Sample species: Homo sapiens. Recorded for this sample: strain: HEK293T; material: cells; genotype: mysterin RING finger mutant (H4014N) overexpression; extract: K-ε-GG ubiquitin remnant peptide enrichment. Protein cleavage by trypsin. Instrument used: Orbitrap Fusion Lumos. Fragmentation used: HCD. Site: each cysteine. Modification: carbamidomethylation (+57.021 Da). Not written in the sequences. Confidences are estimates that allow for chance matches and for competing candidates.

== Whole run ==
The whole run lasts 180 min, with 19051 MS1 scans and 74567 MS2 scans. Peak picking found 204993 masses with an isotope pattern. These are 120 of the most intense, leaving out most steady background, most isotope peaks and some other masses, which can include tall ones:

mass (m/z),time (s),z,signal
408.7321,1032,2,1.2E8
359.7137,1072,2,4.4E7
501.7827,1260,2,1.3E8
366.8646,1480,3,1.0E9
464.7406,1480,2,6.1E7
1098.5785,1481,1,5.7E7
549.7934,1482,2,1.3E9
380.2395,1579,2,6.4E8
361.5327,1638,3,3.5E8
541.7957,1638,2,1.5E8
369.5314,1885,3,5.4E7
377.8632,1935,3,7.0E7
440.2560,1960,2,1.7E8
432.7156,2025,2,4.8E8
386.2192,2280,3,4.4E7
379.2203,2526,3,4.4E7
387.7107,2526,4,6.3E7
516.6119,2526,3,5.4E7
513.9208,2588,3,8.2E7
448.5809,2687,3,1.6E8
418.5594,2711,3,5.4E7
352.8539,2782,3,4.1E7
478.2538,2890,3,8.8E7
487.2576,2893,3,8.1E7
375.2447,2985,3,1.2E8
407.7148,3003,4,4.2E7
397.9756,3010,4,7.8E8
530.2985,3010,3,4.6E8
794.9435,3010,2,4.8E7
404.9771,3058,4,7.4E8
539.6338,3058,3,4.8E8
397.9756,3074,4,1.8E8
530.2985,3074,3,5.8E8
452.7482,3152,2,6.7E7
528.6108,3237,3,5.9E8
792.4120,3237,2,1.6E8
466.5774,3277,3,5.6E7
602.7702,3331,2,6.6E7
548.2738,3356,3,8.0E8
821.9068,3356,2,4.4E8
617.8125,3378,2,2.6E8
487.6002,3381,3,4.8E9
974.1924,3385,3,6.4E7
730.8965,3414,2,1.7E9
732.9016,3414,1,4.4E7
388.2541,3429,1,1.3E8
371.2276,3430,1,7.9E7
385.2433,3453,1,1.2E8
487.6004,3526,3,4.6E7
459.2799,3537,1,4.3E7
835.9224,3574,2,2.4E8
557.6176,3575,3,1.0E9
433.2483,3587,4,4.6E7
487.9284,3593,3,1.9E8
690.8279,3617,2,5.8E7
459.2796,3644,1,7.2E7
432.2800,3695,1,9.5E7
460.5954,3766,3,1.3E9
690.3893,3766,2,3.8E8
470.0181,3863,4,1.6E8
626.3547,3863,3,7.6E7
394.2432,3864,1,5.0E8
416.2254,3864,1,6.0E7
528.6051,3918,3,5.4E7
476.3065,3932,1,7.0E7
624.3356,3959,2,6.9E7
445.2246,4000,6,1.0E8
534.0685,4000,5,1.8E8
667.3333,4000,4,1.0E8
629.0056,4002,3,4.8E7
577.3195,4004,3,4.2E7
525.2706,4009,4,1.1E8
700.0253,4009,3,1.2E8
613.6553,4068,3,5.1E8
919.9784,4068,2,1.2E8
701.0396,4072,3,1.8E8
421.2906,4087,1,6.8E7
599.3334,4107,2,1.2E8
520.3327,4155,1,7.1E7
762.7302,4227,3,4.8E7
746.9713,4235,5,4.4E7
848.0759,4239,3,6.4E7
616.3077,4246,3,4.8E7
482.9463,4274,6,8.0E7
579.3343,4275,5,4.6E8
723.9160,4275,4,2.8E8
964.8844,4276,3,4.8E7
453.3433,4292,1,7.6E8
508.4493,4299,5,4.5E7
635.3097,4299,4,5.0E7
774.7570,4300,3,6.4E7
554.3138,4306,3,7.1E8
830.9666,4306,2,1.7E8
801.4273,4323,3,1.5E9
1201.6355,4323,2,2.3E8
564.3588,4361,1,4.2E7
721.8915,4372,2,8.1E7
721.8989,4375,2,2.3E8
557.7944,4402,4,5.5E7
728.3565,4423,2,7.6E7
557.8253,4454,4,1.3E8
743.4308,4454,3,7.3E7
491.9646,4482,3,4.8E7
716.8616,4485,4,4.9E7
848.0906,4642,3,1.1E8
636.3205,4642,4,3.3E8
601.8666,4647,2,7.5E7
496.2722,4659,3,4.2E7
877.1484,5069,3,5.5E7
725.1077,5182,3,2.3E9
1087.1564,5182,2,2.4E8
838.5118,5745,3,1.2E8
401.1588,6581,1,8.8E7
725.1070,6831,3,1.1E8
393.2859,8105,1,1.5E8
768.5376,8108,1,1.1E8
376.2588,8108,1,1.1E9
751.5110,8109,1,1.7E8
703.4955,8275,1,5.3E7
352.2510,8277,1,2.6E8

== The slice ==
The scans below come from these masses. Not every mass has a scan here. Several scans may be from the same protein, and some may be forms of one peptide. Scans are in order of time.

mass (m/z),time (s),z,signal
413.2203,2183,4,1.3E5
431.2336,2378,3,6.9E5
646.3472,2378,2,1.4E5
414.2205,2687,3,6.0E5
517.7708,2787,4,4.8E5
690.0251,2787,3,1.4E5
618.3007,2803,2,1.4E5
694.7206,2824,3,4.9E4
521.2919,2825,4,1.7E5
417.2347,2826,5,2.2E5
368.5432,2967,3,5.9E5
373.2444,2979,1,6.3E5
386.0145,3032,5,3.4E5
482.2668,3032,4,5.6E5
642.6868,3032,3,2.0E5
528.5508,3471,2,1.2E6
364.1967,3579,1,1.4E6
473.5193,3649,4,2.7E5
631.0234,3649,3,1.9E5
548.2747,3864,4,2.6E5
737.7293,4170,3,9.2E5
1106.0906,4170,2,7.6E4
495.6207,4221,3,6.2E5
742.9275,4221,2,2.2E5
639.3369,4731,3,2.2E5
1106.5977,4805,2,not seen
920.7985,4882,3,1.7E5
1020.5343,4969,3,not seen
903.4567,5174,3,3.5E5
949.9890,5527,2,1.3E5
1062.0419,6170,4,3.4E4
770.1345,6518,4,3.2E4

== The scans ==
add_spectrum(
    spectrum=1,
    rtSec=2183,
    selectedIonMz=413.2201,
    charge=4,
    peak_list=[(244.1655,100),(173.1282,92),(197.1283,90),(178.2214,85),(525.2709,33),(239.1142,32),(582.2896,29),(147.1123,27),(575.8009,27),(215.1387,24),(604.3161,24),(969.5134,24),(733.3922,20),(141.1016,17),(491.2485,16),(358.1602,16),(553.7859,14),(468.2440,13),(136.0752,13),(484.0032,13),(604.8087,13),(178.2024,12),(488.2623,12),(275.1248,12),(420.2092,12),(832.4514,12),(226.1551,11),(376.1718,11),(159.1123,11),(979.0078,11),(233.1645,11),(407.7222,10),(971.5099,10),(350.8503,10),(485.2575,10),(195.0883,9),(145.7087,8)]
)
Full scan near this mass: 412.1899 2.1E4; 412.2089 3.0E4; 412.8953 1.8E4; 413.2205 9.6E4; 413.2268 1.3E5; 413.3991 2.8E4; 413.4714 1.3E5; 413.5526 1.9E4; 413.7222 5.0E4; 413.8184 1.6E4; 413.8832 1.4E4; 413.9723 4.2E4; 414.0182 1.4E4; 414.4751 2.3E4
Best candidate: EISITHHVK(+114.04)AGSEK
Probability correct: 99%
Other possibilities: none
What each peak is: 147.1123 y1; 215.1387 a2; 358.1602 int THH-18; 376.1718 int THH; 407.7222 y7-18^2; 420.2092 y4; 485.2575 y8^2; 491.2485 y5; 553.7859 y9^2; 604.3161 y10^2; 733.3922 y6; 832.4514 y7; 969.5134 y8

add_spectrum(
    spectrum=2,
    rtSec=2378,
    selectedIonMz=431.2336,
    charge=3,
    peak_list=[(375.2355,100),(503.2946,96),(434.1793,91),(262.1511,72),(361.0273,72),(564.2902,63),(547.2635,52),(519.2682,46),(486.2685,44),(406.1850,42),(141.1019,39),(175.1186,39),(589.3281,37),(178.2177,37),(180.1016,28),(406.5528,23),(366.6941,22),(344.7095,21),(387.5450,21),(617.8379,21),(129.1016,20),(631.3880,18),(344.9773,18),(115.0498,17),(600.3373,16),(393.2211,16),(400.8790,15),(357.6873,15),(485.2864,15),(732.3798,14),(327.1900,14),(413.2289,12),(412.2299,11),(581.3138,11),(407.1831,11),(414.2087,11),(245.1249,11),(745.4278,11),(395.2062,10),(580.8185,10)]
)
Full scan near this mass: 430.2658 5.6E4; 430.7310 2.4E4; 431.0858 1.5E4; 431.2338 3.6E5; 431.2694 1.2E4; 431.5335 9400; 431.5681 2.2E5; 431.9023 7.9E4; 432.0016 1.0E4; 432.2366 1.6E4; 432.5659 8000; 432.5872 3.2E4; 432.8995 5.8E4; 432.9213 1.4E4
Best candidate: (-17.03)-QGQHIK(+114.04)QLSR
Probability correct: 99%
Other possibilities: none
What each peak is: 175.1186 y1; 245.1249 y2-17; 262.1511 y2; 375.2355 y3; 395.2062 b6^2; 406.1850 a4; 434.1793 b4; 485.2864 y4-18; 486.2685 y4-17; 503.2946 y4; 519.2682 a5; 547.2635 b5; 745.4278 y5

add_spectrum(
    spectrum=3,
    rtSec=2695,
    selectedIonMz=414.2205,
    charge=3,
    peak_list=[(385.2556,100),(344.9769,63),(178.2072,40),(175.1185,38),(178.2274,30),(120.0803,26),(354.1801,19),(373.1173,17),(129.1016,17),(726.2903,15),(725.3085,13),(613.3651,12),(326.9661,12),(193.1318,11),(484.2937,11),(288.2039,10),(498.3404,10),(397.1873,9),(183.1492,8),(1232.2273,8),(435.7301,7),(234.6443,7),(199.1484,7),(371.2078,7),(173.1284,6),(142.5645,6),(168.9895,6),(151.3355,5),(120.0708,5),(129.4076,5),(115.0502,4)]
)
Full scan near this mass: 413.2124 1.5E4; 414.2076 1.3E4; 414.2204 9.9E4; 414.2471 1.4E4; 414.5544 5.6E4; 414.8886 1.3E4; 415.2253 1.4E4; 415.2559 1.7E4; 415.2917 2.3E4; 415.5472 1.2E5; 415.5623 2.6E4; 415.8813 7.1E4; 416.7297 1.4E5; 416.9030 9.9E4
Best candidate: QK(+114.04)PCDLPLR
Probability correct: 99%
Other possibilities: none
What each peak is: 175.1185 y1; 193.1318 y3^2; 288.2039 y2; 354.1801 b2-17; 371.2078 b2; 373.1173 int PCD; 385.2556 y3; 435.7301 y7^2; 498.3404 y4; 613.3651 y5; 725.3085 b5-18; 726.2903 b5-17

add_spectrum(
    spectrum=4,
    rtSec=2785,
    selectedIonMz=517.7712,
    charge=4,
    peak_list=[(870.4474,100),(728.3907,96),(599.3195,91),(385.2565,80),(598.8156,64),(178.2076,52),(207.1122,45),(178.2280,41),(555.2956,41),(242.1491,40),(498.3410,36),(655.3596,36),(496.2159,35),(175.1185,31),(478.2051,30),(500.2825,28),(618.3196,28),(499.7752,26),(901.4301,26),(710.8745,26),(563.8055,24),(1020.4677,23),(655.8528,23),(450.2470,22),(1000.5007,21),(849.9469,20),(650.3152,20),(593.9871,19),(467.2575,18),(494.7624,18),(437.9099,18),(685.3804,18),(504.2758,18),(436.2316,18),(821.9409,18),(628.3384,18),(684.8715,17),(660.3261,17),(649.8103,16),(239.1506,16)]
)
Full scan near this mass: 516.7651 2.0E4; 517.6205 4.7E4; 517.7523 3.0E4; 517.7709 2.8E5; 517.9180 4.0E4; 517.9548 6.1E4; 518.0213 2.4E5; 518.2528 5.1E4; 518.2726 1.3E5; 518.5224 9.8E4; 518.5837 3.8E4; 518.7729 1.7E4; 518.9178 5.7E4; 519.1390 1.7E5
Relative to scan 3, the neutral mass is about 827.42 Da heavier. Recurring here: scan 3's y1, y3 and y4.
Best candidate: QGSPGSVSK(+114.04)QKPCDLPLR
Probability correct: 98%
Other possibilities: none
What each peak is: 175.1185 y1; 385.2565 y3; 496.2159 b6-18; 498.3410 y4; 499.7752 y8^2; 555.2956 y9-17^2; 563.8055 y9^2; 599.3195 y15^3; 628.3384 y16^3; 684.8715 y10^2; 728.3907 y11^2; 849.9469 y14^2; 870.4474 y7

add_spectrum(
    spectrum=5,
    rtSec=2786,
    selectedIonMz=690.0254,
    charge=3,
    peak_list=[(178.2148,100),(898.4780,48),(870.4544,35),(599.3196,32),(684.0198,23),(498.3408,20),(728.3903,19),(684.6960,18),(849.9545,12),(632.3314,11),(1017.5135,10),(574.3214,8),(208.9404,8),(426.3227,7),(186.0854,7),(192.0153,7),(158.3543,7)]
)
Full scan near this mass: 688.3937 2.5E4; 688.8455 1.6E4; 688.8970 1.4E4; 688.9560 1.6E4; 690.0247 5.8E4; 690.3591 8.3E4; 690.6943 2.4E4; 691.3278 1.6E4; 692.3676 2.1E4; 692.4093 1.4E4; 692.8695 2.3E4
The same neutral mass as scan 4, in a different charge state and at about the same time. The peaks in common include scan 4's y4, y7, y11^2, y14^2 and y15^3.
Best candidate: QGSPGSVSK(+114.04)QKPCDLPLR
Probability correct: 60%
Other possibilities: QGSPGSVSKQK(+114.04)PCDLPLR, probability 30%
Positional isomers that this scan does not fully resolve.
What each peak is, assuming the first: 186.0854 b2; 498.3408 y4; 599.3196 y15^3; 684.0198 precursor-18^3; 728.3903 y11^2; 849.9545 y14^2; 870.4544 y7; 898.4780 y15^2

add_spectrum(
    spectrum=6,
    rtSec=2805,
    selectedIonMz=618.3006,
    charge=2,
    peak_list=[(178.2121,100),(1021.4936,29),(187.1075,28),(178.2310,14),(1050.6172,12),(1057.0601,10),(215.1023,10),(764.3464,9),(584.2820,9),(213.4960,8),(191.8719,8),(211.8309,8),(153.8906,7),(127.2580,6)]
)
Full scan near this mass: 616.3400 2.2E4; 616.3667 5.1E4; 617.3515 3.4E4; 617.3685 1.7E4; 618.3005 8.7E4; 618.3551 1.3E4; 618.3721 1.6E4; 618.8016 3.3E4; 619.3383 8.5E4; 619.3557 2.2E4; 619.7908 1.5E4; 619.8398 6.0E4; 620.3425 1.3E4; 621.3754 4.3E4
Best candidate: DVGSLDEK(+114.04)MK
Probability correct: 55%
Other possibilities: none
What each peak is: 187.1075 a2; 215.1023 b2; 764.3464 y5; 1021.4936 y8

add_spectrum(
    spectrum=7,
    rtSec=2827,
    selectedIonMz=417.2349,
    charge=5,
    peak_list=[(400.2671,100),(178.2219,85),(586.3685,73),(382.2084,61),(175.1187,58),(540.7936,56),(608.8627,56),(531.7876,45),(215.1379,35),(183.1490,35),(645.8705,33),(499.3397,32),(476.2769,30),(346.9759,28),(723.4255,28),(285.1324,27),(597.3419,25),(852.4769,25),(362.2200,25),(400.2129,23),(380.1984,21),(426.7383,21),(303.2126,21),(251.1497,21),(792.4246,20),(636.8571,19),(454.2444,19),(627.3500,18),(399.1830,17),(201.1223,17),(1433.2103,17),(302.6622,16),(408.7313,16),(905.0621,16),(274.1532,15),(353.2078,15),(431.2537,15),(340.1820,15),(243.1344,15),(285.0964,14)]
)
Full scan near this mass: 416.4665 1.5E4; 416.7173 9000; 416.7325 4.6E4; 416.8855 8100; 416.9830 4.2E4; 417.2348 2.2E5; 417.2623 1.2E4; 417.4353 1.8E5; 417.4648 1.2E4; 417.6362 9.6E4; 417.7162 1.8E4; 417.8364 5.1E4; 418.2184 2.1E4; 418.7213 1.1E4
Best candidate: IELHGK(+114.04)PIEVEHSVPKR
Probability correct: 99%
Other possibilities: none
What each peak is: 175.1187 y1; 215.1379 a2; 243.1344 b2; 251.1497 int LH; 303.2126 y2; 353.2078 y6-18^2; 362.2200 y6^2; 400.2671 y3; 426.7383 y7^2; 476.2769 y8^2; 499.3397 y4; 531.7876 y9-18^2; 540.7936 y9^2; 586.3685 y5; 597.3419 y10^2; 636.8571 y11-18^2; 645.8705 y11^2; 723.4255 y6; 792.4246 b6; 852.4769 y7

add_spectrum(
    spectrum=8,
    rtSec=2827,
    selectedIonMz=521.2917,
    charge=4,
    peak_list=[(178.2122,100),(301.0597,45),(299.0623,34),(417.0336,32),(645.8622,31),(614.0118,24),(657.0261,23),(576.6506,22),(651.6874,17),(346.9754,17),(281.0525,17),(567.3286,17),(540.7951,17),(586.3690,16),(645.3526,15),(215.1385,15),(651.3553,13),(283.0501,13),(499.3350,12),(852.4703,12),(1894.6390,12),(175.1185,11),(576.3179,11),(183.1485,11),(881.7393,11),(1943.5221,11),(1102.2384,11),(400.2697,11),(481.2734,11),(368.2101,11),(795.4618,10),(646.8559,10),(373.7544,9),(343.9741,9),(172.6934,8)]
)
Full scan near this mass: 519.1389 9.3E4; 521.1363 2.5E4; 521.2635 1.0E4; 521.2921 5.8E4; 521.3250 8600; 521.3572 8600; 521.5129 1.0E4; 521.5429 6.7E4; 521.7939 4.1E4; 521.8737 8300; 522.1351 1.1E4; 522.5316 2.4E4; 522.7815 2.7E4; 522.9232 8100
Same neutral mass as scan 7, in a different charge state and at about the same time. Shared peaks include that scan's y1, y3, y4, y5, y7, y9^2 and y11^2.
Best candidate: IELHGK(+114.04)PIEVEHSVPKR
Probability correct: 99%
Other possibilities: none
What each peak is: 175.1185 y1; 215.1385 a2; 400.2697 y3; 499.3350 y4; 540.7951 y9^2; 576.3179 y14^3; 576.6506 y14^3 M+1; 586.3690 y5; 614.0118 y15^3; 645.8622 y11^2; 657.0261 y16^3; 852.4703 y7

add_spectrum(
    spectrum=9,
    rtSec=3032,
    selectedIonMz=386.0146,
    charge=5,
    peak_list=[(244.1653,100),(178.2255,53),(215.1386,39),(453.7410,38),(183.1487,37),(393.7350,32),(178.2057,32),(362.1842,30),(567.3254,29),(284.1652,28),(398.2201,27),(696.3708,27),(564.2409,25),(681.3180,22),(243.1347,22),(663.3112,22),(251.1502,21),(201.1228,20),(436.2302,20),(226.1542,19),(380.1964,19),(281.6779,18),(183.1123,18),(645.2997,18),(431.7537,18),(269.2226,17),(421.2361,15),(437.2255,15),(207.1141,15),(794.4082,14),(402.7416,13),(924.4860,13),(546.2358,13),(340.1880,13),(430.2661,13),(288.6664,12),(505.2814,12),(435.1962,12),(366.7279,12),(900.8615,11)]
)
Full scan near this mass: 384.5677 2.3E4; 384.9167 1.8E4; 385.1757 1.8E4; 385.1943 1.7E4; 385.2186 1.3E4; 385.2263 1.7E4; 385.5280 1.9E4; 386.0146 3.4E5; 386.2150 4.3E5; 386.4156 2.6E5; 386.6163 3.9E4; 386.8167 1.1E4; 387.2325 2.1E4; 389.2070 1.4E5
Against scan 8, the neutral mass is about 156.10 Da lighter. Shifted by that mass: that scan's y3 to 244.1653 (y2 here), y5 to 430.2661 (y4 here), y7 to 696.3708 (y6 here).
Best candidate: IELHGK(+114.04)PIEVEHSVPK
Probability correct: 90%
Other possibilities: none
What each peak is: 215.1386 a2; 226.1542 y2-18; 243.1347 b2; 244.1653 y2; 284.1652 y5^2; 340.1880 int PIE; 398.2201 y7^2; 430.2661 y4; 437.2255 int HGK(+114.04); 453.7410 y8-18^2; 567.3254 y5; 696.3708 y6; 924.4860 y8

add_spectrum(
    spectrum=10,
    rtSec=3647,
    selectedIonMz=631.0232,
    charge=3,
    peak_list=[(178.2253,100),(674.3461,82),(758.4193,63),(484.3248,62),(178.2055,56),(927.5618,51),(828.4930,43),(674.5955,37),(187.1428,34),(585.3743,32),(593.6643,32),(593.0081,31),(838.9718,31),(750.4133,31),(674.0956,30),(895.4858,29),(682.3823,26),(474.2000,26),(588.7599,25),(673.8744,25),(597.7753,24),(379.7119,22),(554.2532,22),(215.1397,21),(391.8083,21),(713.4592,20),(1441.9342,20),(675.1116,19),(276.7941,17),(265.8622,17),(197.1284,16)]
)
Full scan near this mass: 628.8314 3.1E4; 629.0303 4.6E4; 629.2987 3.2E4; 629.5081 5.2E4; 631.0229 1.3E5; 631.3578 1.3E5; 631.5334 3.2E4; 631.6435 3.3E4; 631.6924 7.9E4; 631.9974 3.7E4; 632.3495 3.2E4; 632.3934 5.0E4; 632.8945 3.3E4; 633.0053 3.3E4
Best candidate: LTAK(+114.04)QVLQHPWVTQK
Probability correct: 90%
Other possibilities: none
What each peak is: 187.1428 a2; 197.1284 b2-18; 215.1397 b2; 379.7119 y6^2; 673.8744 y11-17^2; 682.3823 y11^2; 758.4193 y6; 838.9718 y13^2; 895.4858 y7

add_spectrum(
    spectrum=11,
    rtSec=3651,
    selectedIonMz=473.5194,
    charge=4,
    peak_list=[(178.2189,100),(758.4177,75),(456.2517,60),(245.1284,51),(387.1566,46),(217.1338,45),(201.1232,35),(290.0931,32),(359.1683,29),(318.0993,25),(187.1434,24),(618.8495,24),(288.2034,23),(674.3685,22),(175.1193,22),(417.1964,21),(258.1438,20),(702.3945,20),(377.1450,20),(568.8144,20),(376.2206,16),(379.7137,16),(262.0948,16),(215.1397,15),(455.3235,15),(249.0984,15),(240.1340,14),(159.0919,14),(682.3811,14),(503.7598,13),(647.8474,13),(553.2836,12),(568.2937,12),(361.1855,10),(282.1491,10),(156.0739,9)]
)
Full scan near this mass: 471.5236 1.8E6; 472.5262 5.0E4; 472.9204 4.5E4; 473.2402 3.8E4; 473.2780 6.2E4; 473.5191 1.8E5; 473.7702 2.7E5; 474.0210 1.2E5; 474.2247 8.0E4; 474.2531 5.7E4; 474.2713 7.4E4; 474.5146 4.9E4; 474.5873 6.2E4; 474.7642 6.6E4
The same neutral mass as scan 10, at another charge and at about the same time. The peaks in common include scan 10's b2, y6, y6^2 and y11^2.
Best candidate: LTAK(+114.04)QVLQHPWVTQK
Probability correct: 90%
Other possibilities: none
What each peak is: 159.0919 imm. W; 187.1434 a2; 215.1397 b2; 258.1438 y2-17; 376.2206 y3; 379.7137 y6^2; 503.7598 y8-17^2; 568.8144 y9^2; 682.3811 y11^2; 758.4177 y6

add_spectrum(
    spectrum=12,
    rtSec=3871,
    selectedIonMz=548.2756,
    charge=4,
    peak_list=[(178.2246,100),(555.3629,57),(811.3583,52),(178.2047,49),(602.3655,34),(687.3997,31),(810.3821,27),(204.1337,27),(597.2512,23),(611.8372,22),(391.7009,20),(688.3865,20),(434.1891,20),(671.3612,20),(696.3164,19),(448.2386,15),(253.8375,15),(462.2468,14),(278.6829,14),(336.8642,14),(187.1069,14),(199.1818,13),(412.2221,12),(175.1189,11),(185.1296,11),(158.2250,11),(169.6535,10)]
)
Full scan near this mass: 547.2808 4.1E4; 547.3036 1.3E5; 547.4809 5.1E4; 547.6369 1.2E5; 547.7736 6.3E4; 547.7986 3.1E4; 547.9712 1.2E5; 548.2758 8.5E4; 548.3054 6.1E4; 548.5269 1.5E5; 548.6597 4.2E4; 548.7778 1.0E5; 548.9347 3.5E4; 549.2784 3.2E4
Best candidate: YGQHPNIITLK(+114.04)DVYDDGK
Probability correct: 90%
Other possibilities: none
What each peak is: 187.1069 y2-17; 204.1337 y2; 434.1891 y4; 462.2468 b8^2; 597.2512 y5; 696.3164 y6; 810.3821 b7; 811.3583 y7

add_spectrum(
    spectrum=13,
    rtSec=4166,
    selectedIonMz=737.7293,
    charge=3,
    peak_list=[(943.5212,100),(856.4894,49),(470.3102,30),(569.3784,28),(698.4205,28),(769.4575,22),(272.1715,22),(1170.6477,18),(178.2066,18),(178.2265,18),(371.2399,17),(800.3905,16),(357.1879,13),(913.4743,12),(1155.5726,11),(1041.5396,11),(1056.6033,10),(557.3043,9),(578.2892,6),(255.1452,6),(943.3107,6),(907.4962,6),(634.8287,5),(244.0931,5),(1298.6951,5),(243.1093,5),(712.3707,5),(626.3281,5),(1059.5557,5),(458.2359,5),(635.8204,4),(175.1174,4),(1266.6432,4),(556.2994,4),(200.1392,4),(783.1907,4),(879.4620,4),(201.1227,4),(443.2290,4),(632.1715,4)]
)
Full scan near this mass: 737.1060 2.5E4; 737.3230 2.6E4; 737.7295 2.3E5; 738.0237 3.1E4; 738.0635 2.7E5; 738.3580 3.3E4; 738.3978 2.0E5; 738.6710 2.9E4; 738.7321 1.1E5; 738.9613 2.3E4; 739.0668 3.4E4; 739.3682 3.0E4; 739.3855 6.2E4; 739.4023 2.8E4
Best candidate: GGK(+114.04)TVNELQNLSSAEVVVPR
Probability correct: 99%
Other possibilities: none
What each peak is: 175.1174 y1; 201.1227 int TV; 243.1093 int QN; 244.0931 int NE; 255.1452 y2-17; 272.1715 y2; 357.1879 b3; 371.2399 y3; 458.2359 b4; 470.3102 y4; 557.3043 b5; 569.3784 y5; 578.2892 b10^2; 634.8287 b11^2; 698.4205 y6; 769.4575 y7; 800.3905 b7; 856.4894 y8; 913.4743 b8; 943.5212 y9; 1041.5396 b9; 1056.6033 y10; 1155.5726 b10; 1170.6477 y11; 1298.6951 y12

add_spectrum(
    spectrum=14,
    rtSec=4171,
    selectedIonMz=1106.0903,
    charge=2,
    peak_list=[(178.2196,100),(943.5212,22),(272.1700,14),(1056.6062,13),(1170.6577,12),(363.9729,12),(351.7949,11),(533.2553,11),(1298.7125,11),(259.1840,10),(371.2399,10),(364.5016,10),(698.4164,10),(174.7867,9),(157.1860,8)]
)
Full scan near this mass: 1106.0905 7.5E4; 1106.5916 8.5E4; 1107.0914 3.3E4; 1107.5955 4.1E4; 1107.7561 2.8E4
The same neutral mass as scan 13, in a different charge state and at about the same time. Recurring here: scan 13's y2, y3, y6, y9, y10, y11 and y12.
Best candidate: GGK(+114.04)TVNELQNLSSAEVVVPR
Probability correct: 90%
Other possibilities: none
What each peak is: 272.1700 y2; 371.2399 y3; 698.4164 y6; 943.5212 y9; 1056.6062 y10; 1170.6577 y11; 1298.7125 y12

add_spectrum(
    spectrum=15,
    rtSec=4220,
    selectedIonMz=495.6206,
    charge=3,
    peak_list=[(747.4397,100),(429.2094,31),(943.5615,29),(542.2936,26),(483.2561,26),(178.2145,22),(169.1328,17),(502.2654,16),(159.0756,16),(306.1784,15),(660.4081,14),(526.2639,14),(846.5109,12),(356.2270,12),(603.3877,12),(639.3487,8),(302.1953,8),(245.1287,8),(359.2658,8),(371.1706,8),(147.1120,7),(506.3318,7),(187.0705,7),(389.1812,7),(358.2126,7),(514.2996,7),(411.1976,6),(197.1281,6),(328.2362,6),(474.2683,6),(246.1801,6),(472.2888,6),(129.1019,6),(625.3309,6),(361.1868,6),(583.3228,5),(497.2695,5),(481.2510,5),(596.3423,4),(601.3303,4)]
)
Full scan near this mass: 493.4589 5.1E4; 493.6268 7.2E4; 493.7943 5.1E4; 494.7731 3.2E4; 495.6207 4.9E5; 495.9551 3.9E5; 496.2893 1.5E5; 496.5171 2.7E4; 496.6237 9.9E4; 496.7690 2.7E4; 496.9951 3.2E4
Best candidate: DAK(+114.04)IPVSGPFLVK
Probability correct: 99%
Other possibilities: none
What each peak is: 129.1019 y1-18; 147.1120 y1; 159.0756 a2; 169.1328 int PV-28; 187.0705 b2; 197.1281 int PV; 245.1287 int PF; 246.1801 y2; 302.1953 y5^2; 328.2362 int K(+114.04)I-28; 356.2270 int K(+114.04)I; 358.2126 int PFL; 359.2658 y3; 389.1812 int SGPF; 411.1976 b3-18; 429.2094 b3; 472.2888 y9^2; 481.2510 b9-18^2; 506.3318 y4; 514.2996 a4; 542.2936 b4; 603.3877 y5; 639.3487 b5; 660.4081 y6; 747.4397 y7; 846.5109 y8; 943.5615 y9

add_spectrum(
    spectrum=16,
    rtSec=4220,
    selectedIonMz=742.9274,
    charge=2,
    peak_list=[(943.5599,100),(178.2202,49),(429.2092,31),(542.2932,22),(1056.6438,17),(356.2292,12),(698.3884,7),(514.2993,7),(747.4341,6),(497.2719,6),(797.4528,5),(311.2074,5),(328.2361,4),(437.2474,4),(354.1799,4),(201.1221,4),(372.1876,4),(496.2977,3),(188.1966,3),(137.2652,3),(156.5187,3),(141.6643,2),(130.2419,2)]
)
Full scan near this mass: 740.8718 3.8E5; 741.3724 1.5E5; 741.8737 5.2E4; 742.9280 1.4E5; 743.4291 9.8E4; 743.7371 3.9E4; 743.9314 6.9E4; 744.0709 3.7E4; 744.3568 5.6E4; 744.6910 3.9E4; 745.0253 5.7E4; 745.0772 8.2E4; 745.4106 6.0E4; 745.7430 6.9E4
The same neutral mass as scan 15, at another charge and at about the same time. Shared peaks include scan 15's b3, b4, y7 and y9.
Best candidate: DAK(+114.04)IPVSGPFLVK
Probability correct: 90%
Other possibilities: none
What each peak is: 328.2361 int K(+114.04)I-28; 356.2292 int K(+114.04)I; 429.2092 b3; 514.2993 a4; 542.2932 b4; 747.4341 y7; 943.5599 y9; 1056.6438 y10

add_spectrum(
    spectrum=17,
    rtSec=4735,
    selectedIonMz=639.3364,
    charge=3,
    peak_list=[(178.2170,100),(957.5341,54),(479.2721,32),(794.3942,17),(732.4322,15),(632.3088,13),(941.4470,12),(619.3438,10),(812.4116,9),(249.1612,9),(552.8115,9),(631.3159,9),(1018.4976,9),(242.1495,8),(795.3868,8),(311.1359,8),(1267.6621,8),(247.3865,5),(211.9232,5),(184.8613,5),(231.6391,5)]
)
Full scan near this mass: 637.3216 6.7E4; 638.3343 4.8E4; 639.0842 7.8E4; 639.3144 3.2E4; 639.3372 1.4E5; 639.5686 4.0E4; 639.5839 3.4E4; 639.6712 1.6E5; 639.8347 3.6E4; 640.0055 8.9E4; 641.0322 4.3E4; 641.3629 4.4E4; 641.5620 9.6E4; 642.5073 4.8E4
Best candidate: QPYFIYFPQIK(+114.04)TEK
Probability correct: 90%
Other possibilities: none
What each peak is: 242.1495 int QI; 479.2721 y7^2; 552.8115 y8^2; 619.3438 y4; 631.3159 b5-18; 632.3088 b5-17; 732.4322 y5; 794.3942 b6-18; 795.3868 b6-17; 812.4116 b6; 941.4470 b7-18; 957.5341 y7; 1267.6621 y9

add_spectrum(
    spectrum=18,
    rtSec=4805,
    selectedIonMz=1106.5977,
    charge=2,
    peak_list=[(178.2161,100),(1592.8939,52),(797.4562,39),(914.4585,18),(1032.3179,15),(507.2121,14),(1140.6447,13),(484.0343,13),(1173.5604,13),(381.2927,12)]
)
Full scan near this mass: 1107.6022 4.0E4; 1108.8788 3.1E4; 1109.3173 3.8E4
Best candidate: FTEEIPLK(+114.04)ILAHNNFVGR
Probability correct: 60%
Other possibilities: none
What each peak is: 507.2121 b4; 914.4585 y8; 1140.6447 y10; 1592.8939 y13

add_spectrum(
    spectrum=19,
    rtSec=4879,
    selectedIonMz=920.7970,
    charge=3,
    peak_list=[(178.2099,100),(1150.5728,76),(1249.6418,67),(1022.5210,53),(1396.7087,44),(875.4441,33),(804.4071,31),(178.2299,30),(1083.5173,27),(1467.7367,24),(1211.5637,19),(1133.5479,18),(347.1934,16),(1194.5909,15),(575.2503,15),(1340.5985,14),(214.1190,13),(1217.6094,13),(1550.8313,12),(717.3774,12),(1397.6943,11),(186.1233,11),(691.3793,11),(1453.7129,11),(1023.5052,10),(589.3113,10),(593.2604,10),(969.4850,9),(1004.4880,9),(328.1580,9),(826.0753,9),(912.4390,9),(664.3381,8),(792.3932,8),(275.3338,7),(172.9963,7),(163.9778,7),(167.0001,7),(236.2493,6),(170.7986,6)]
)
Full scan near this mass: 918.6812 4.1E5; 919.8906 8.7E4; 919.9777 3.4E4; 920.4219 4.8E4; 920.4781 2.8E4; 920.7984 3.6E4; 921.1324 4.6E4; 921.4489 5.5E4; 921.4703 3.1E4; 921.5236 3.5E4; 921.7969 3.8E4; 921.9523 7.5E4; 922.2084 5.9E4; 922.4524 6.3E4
Best candidate: unknown

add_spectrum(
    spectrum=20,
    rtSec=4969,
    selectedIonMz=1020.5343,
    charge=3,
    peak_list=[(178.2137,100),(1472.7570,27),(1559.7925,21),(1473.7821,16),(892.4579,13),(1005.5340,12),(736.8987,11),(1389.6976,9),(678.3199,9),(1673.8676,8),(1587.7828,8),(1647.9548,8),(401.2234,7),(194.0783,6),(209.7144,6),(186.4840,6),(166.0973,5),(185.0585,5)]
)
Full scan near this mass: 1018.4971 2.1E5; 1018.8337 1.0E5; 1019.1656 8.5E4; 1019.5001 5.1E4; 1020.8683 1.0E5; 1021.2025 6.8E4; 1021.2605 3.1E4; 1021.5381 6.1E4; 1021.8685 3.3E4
Best candidate: KIEQDTDTK(+114.04)ITISPLQELTLYNPER
Probability correct: 30%
Other possibilities: K(+114.04)IEQDTDTKITISPLQELTLYNPER, probability 25%
Positional isomers that this scan does not fully resolve.
What each peak is, assuming the first: 678.3199 y5; 736.8987 y12^2; 892.4579 y7; 1005.5340 y8; 1472.7570 y12; 1559.7925 y13

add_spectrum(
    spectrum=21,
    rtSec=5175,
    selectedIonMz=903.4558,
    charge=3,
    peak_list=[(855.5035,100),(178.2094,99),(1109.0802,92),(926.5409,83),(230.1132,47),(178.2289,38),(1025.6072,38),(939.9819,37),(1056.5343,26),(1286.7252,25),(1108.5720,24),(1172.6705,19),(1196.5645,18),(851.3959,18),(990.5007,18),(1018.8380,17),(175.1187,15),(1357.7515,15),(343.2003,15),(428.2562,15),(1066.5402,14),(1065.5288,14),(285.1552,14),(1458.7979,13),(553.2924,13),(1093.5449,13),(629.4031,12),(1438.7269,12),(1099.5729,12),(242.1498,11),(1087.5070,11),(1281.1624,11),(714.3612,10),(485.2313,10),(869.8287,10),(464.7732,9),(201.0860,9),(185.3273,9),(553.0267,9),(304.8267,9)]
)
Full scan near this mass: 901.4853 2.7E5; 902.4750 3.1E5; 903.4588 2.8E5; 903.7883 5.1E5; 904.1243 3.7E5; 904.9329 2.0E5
Best candidate: AENGLLMTPCYTANFVAPEVLK(+114.04)R
Probability correct: 99%
Other possibilities: none
What each peak is: 175.1187 y1; 201.0860 b2; 285.1552 int NGL; 428.2562 y6^2; 485.2313 b5; 629.4031 y4; 855.5035 y6; 926.5409 y7; 939.9819 y15^2; 990.5007 y16^2; 1025.6072 y8; 1087.5070 b10; 1172.6705 y9; 1286.7252 y10; 1357.7515 y11; 1458.7979 y12

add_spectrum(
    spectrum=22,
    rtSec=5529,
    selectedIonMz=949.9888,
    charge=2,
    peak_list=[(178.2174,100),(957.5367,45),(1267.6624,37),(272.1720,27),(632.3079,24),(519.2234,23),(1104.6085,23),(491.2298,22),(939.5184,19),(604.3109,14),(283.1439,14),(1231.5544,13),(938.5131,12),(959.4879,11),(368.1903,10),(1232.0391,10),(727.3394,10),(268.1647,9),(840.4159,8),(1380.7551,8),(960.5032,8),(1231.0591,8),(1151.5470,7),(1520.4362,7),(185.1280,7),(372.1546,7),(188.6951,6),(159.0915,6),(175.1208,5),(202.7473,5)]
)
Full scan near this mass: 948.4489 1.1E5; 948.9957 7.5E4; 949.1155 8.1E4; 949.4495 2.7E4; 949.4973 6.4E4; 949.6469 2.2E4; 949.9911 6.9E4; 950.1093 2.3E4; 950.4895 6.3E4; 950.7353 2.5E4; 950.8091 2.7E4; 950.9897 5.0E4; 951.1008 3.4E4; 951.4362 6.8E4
Best candidate: (-17.03)-QPYFIYFPQIK(+114.04)TEK
Probability correct: 85%
Other possibilities: (-17.03)-QPYFIYFPQIKTEK(+114.04), probability 5%
Positional isomers that this scan does not fully resolve.
What each peak is, assuming the first: 372.1546 b3; 491.2298 a4; 519.2234 b4; 604.3109 a5; 632.3079 b5; 939.5184 y7-18; 957.5367 y7; 1104.6085 y8; 1267.6624 y9; 1380.7551 y10

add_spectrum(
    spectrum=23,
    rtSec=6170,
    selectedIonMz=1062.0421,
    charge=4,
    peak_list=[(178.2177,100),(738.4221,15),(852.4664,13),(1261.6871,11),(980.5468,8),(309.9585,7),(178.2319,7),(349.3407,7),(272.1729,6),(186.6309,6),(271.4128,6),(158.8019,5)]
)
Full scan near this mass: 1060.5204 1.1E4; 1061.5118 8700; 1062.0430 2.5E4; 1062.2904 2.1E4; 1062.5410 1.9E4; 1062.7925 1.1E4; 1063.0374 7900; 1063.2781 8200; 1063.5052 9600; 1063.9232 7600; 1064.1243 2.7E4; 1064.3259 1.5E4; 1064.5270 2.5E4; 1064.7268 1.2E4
Best candidate: QALDK(+114.04)LN(+0.98)GFQLENFTLKVAYIPDEMAAQQNPLQQPR isolated at M+1
Probability correct: 40%
Other possibilities: QALDK(+114.04)LNGFQLEN(+0.98)FTLKVAYIPDEMAAQQNPLQQPR isolated at M+1, probability 10%
What each peak is, assuming the first: 272.1729 y2; 738.4221 y6; 852.4664 y7; 980.5468 y8; 1261.6871 b21^2

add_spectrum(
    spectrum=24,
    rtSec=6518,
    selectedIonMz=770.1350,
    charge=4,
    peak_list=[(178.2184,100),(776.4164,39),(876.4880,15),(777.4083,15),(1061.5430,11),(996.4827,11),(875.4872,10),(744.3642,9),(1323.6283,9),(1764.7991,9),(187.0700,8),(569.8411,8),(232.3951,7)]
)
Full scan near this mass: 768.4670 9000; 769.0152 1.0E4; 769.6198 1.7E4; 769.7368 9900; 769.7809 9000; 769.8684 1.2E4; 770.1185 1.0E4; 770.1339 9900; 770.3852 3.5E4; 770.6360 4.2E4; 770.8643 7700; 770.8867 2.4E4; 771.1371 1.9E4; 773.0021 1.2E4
Best candidate: MPAILDGEEAVSK(+114.04)WLDFGEVSTQEALK
Probability correct: 60%
Other possibilities: none
What each peak is: 776.4164 y7; 875.4872 y8; 1061.5430 y10; 1323.6283 y12

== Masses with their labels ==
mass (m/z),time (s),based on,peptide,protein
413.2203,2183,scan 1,EISITHHVK(+114.04)AGSEK,RPS6KA1
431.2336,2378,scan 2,(-17.03)-QGQHIK(+114.04)QLSR,IGF2BP3
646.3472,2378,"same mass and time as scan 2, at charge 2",(-17.03)-QGQHIK(+114.04)QLSR,IGF2BP3
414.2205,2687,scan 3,QK(+114.04)PCDLPLR,IGF2BP3
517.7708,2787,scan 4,QGSPGSVSK(+114.04)QKPCDLPLR,IGF2BP3
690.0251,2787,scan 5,QGSPGSVSK(+114.04)QKPCDLPLR (site uncertain),IGF2BP3
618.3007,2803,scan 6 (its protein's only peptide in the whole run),DVGSLDEK(+114.04)MK (uncertain),"S100A13, if the peptide is right (rests on one peptide)"
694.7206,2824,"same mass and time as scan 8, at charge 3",IELHGK(+114.04)PIEVEHSVPKR,IGF2BP3
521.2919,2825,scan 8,IELHGK(+114.04)PIEVEHSVPKR,IGF2BP3
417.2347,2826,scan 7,IELHGK(+114.04)PIEVEHSVPKR,IGF2BP3
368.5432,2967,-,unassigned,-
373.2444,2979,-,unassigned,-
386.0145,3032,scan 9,IELHGK(+114.04)PIEVEHSVPK,IGF2BP3
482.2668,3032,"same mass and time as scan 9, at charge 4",IELHGK(+114.04)PIEVEHSVPK,IGF2BP3
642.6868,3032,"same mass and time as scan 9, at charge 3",IELHGK(+114.04)PIEVEHSVPK,IGF2BP3
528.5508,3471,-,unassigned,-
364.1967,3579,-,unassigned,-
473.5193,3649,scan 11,LTAK(+114.04)QVLQHPWVTQK,RPS6KA1
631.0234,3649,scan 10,LTAK(+114.04)QVLQHPWVTQK,RPS6KA1
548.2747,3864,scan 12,YGQHPNIITLK(+114.04)DVYDDGK,RPS6KA1 (or a close relative)
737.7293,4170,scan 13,GGK(+114.04)TVNELQNLSSAEVVVPR,IGF2BP3
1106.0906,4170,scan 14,GGK(+114.04)TVNELQNLSSAEVVVPR,IGF2BP3
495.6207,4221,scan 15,DAK(+114.04)IPVSGPFLVK,IGF2BP3
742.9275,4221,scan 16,DAK(+114.04)IPVSGPFLVK,IGF2BP3
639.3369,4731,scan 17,QPYFIYFPQIK(+114.04)TEK,HMCES
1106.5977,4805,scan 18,FTEEIPLK(+114.04)ILAHNNFVGR (uncertain),"IGF2BP3, if the peptide is right"
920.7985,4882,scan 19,unassigned,-
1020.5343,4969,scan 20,KIEQDTDTK(+114.04)ITISPLQELTLYNPER (only a guess),"IGF2BP3, if the peptide is right"
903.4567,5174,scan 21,AENGLLMTPCYTANFVAPEVLK(+114.04)R,RPS6KA1 (or a close relative)
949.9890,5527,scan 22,(-17.03)-QPYFIYFPQIK(+114.04)TEK (site uncertain),HMCES
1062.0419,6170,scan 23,QALDK(+114.04)LN(+0.98)GFQLENFTLKVAYIPDEMAAQQNPLQQPR isolated at M+1 (only a guess),"IGF2BP3, if the peptide is right"
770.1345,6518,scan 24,MPAILDGEEAVSK(+114.04)WLDFGEVSTQEALK (uncertain),"HMCES, if the peptide is right"

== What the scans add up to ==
- Scans 1, 10, 11, 12 and 21: 4 peptides of Ribosomal protein S6 kinase alpha-1 (RPS6KA1, Q15418). These scans cover residues 43-56, 466-483, 566-588 and 664-678 of its 735 residues. 2 of the peptides could also come from a close relative.
- Scans 2, 3, 4, 5, 7, 8, 9, 13, 14, 15 and 16: 7 peptides of Insulin-like growth factor 2 mRNA-binding protein 3 (IGF2BP3, O00425). These scans cover residues 24-36, 61-77, 182-199, 424-433 and 506-525 of its 579 residues. Scans 18, 20 and 23 may belong here too.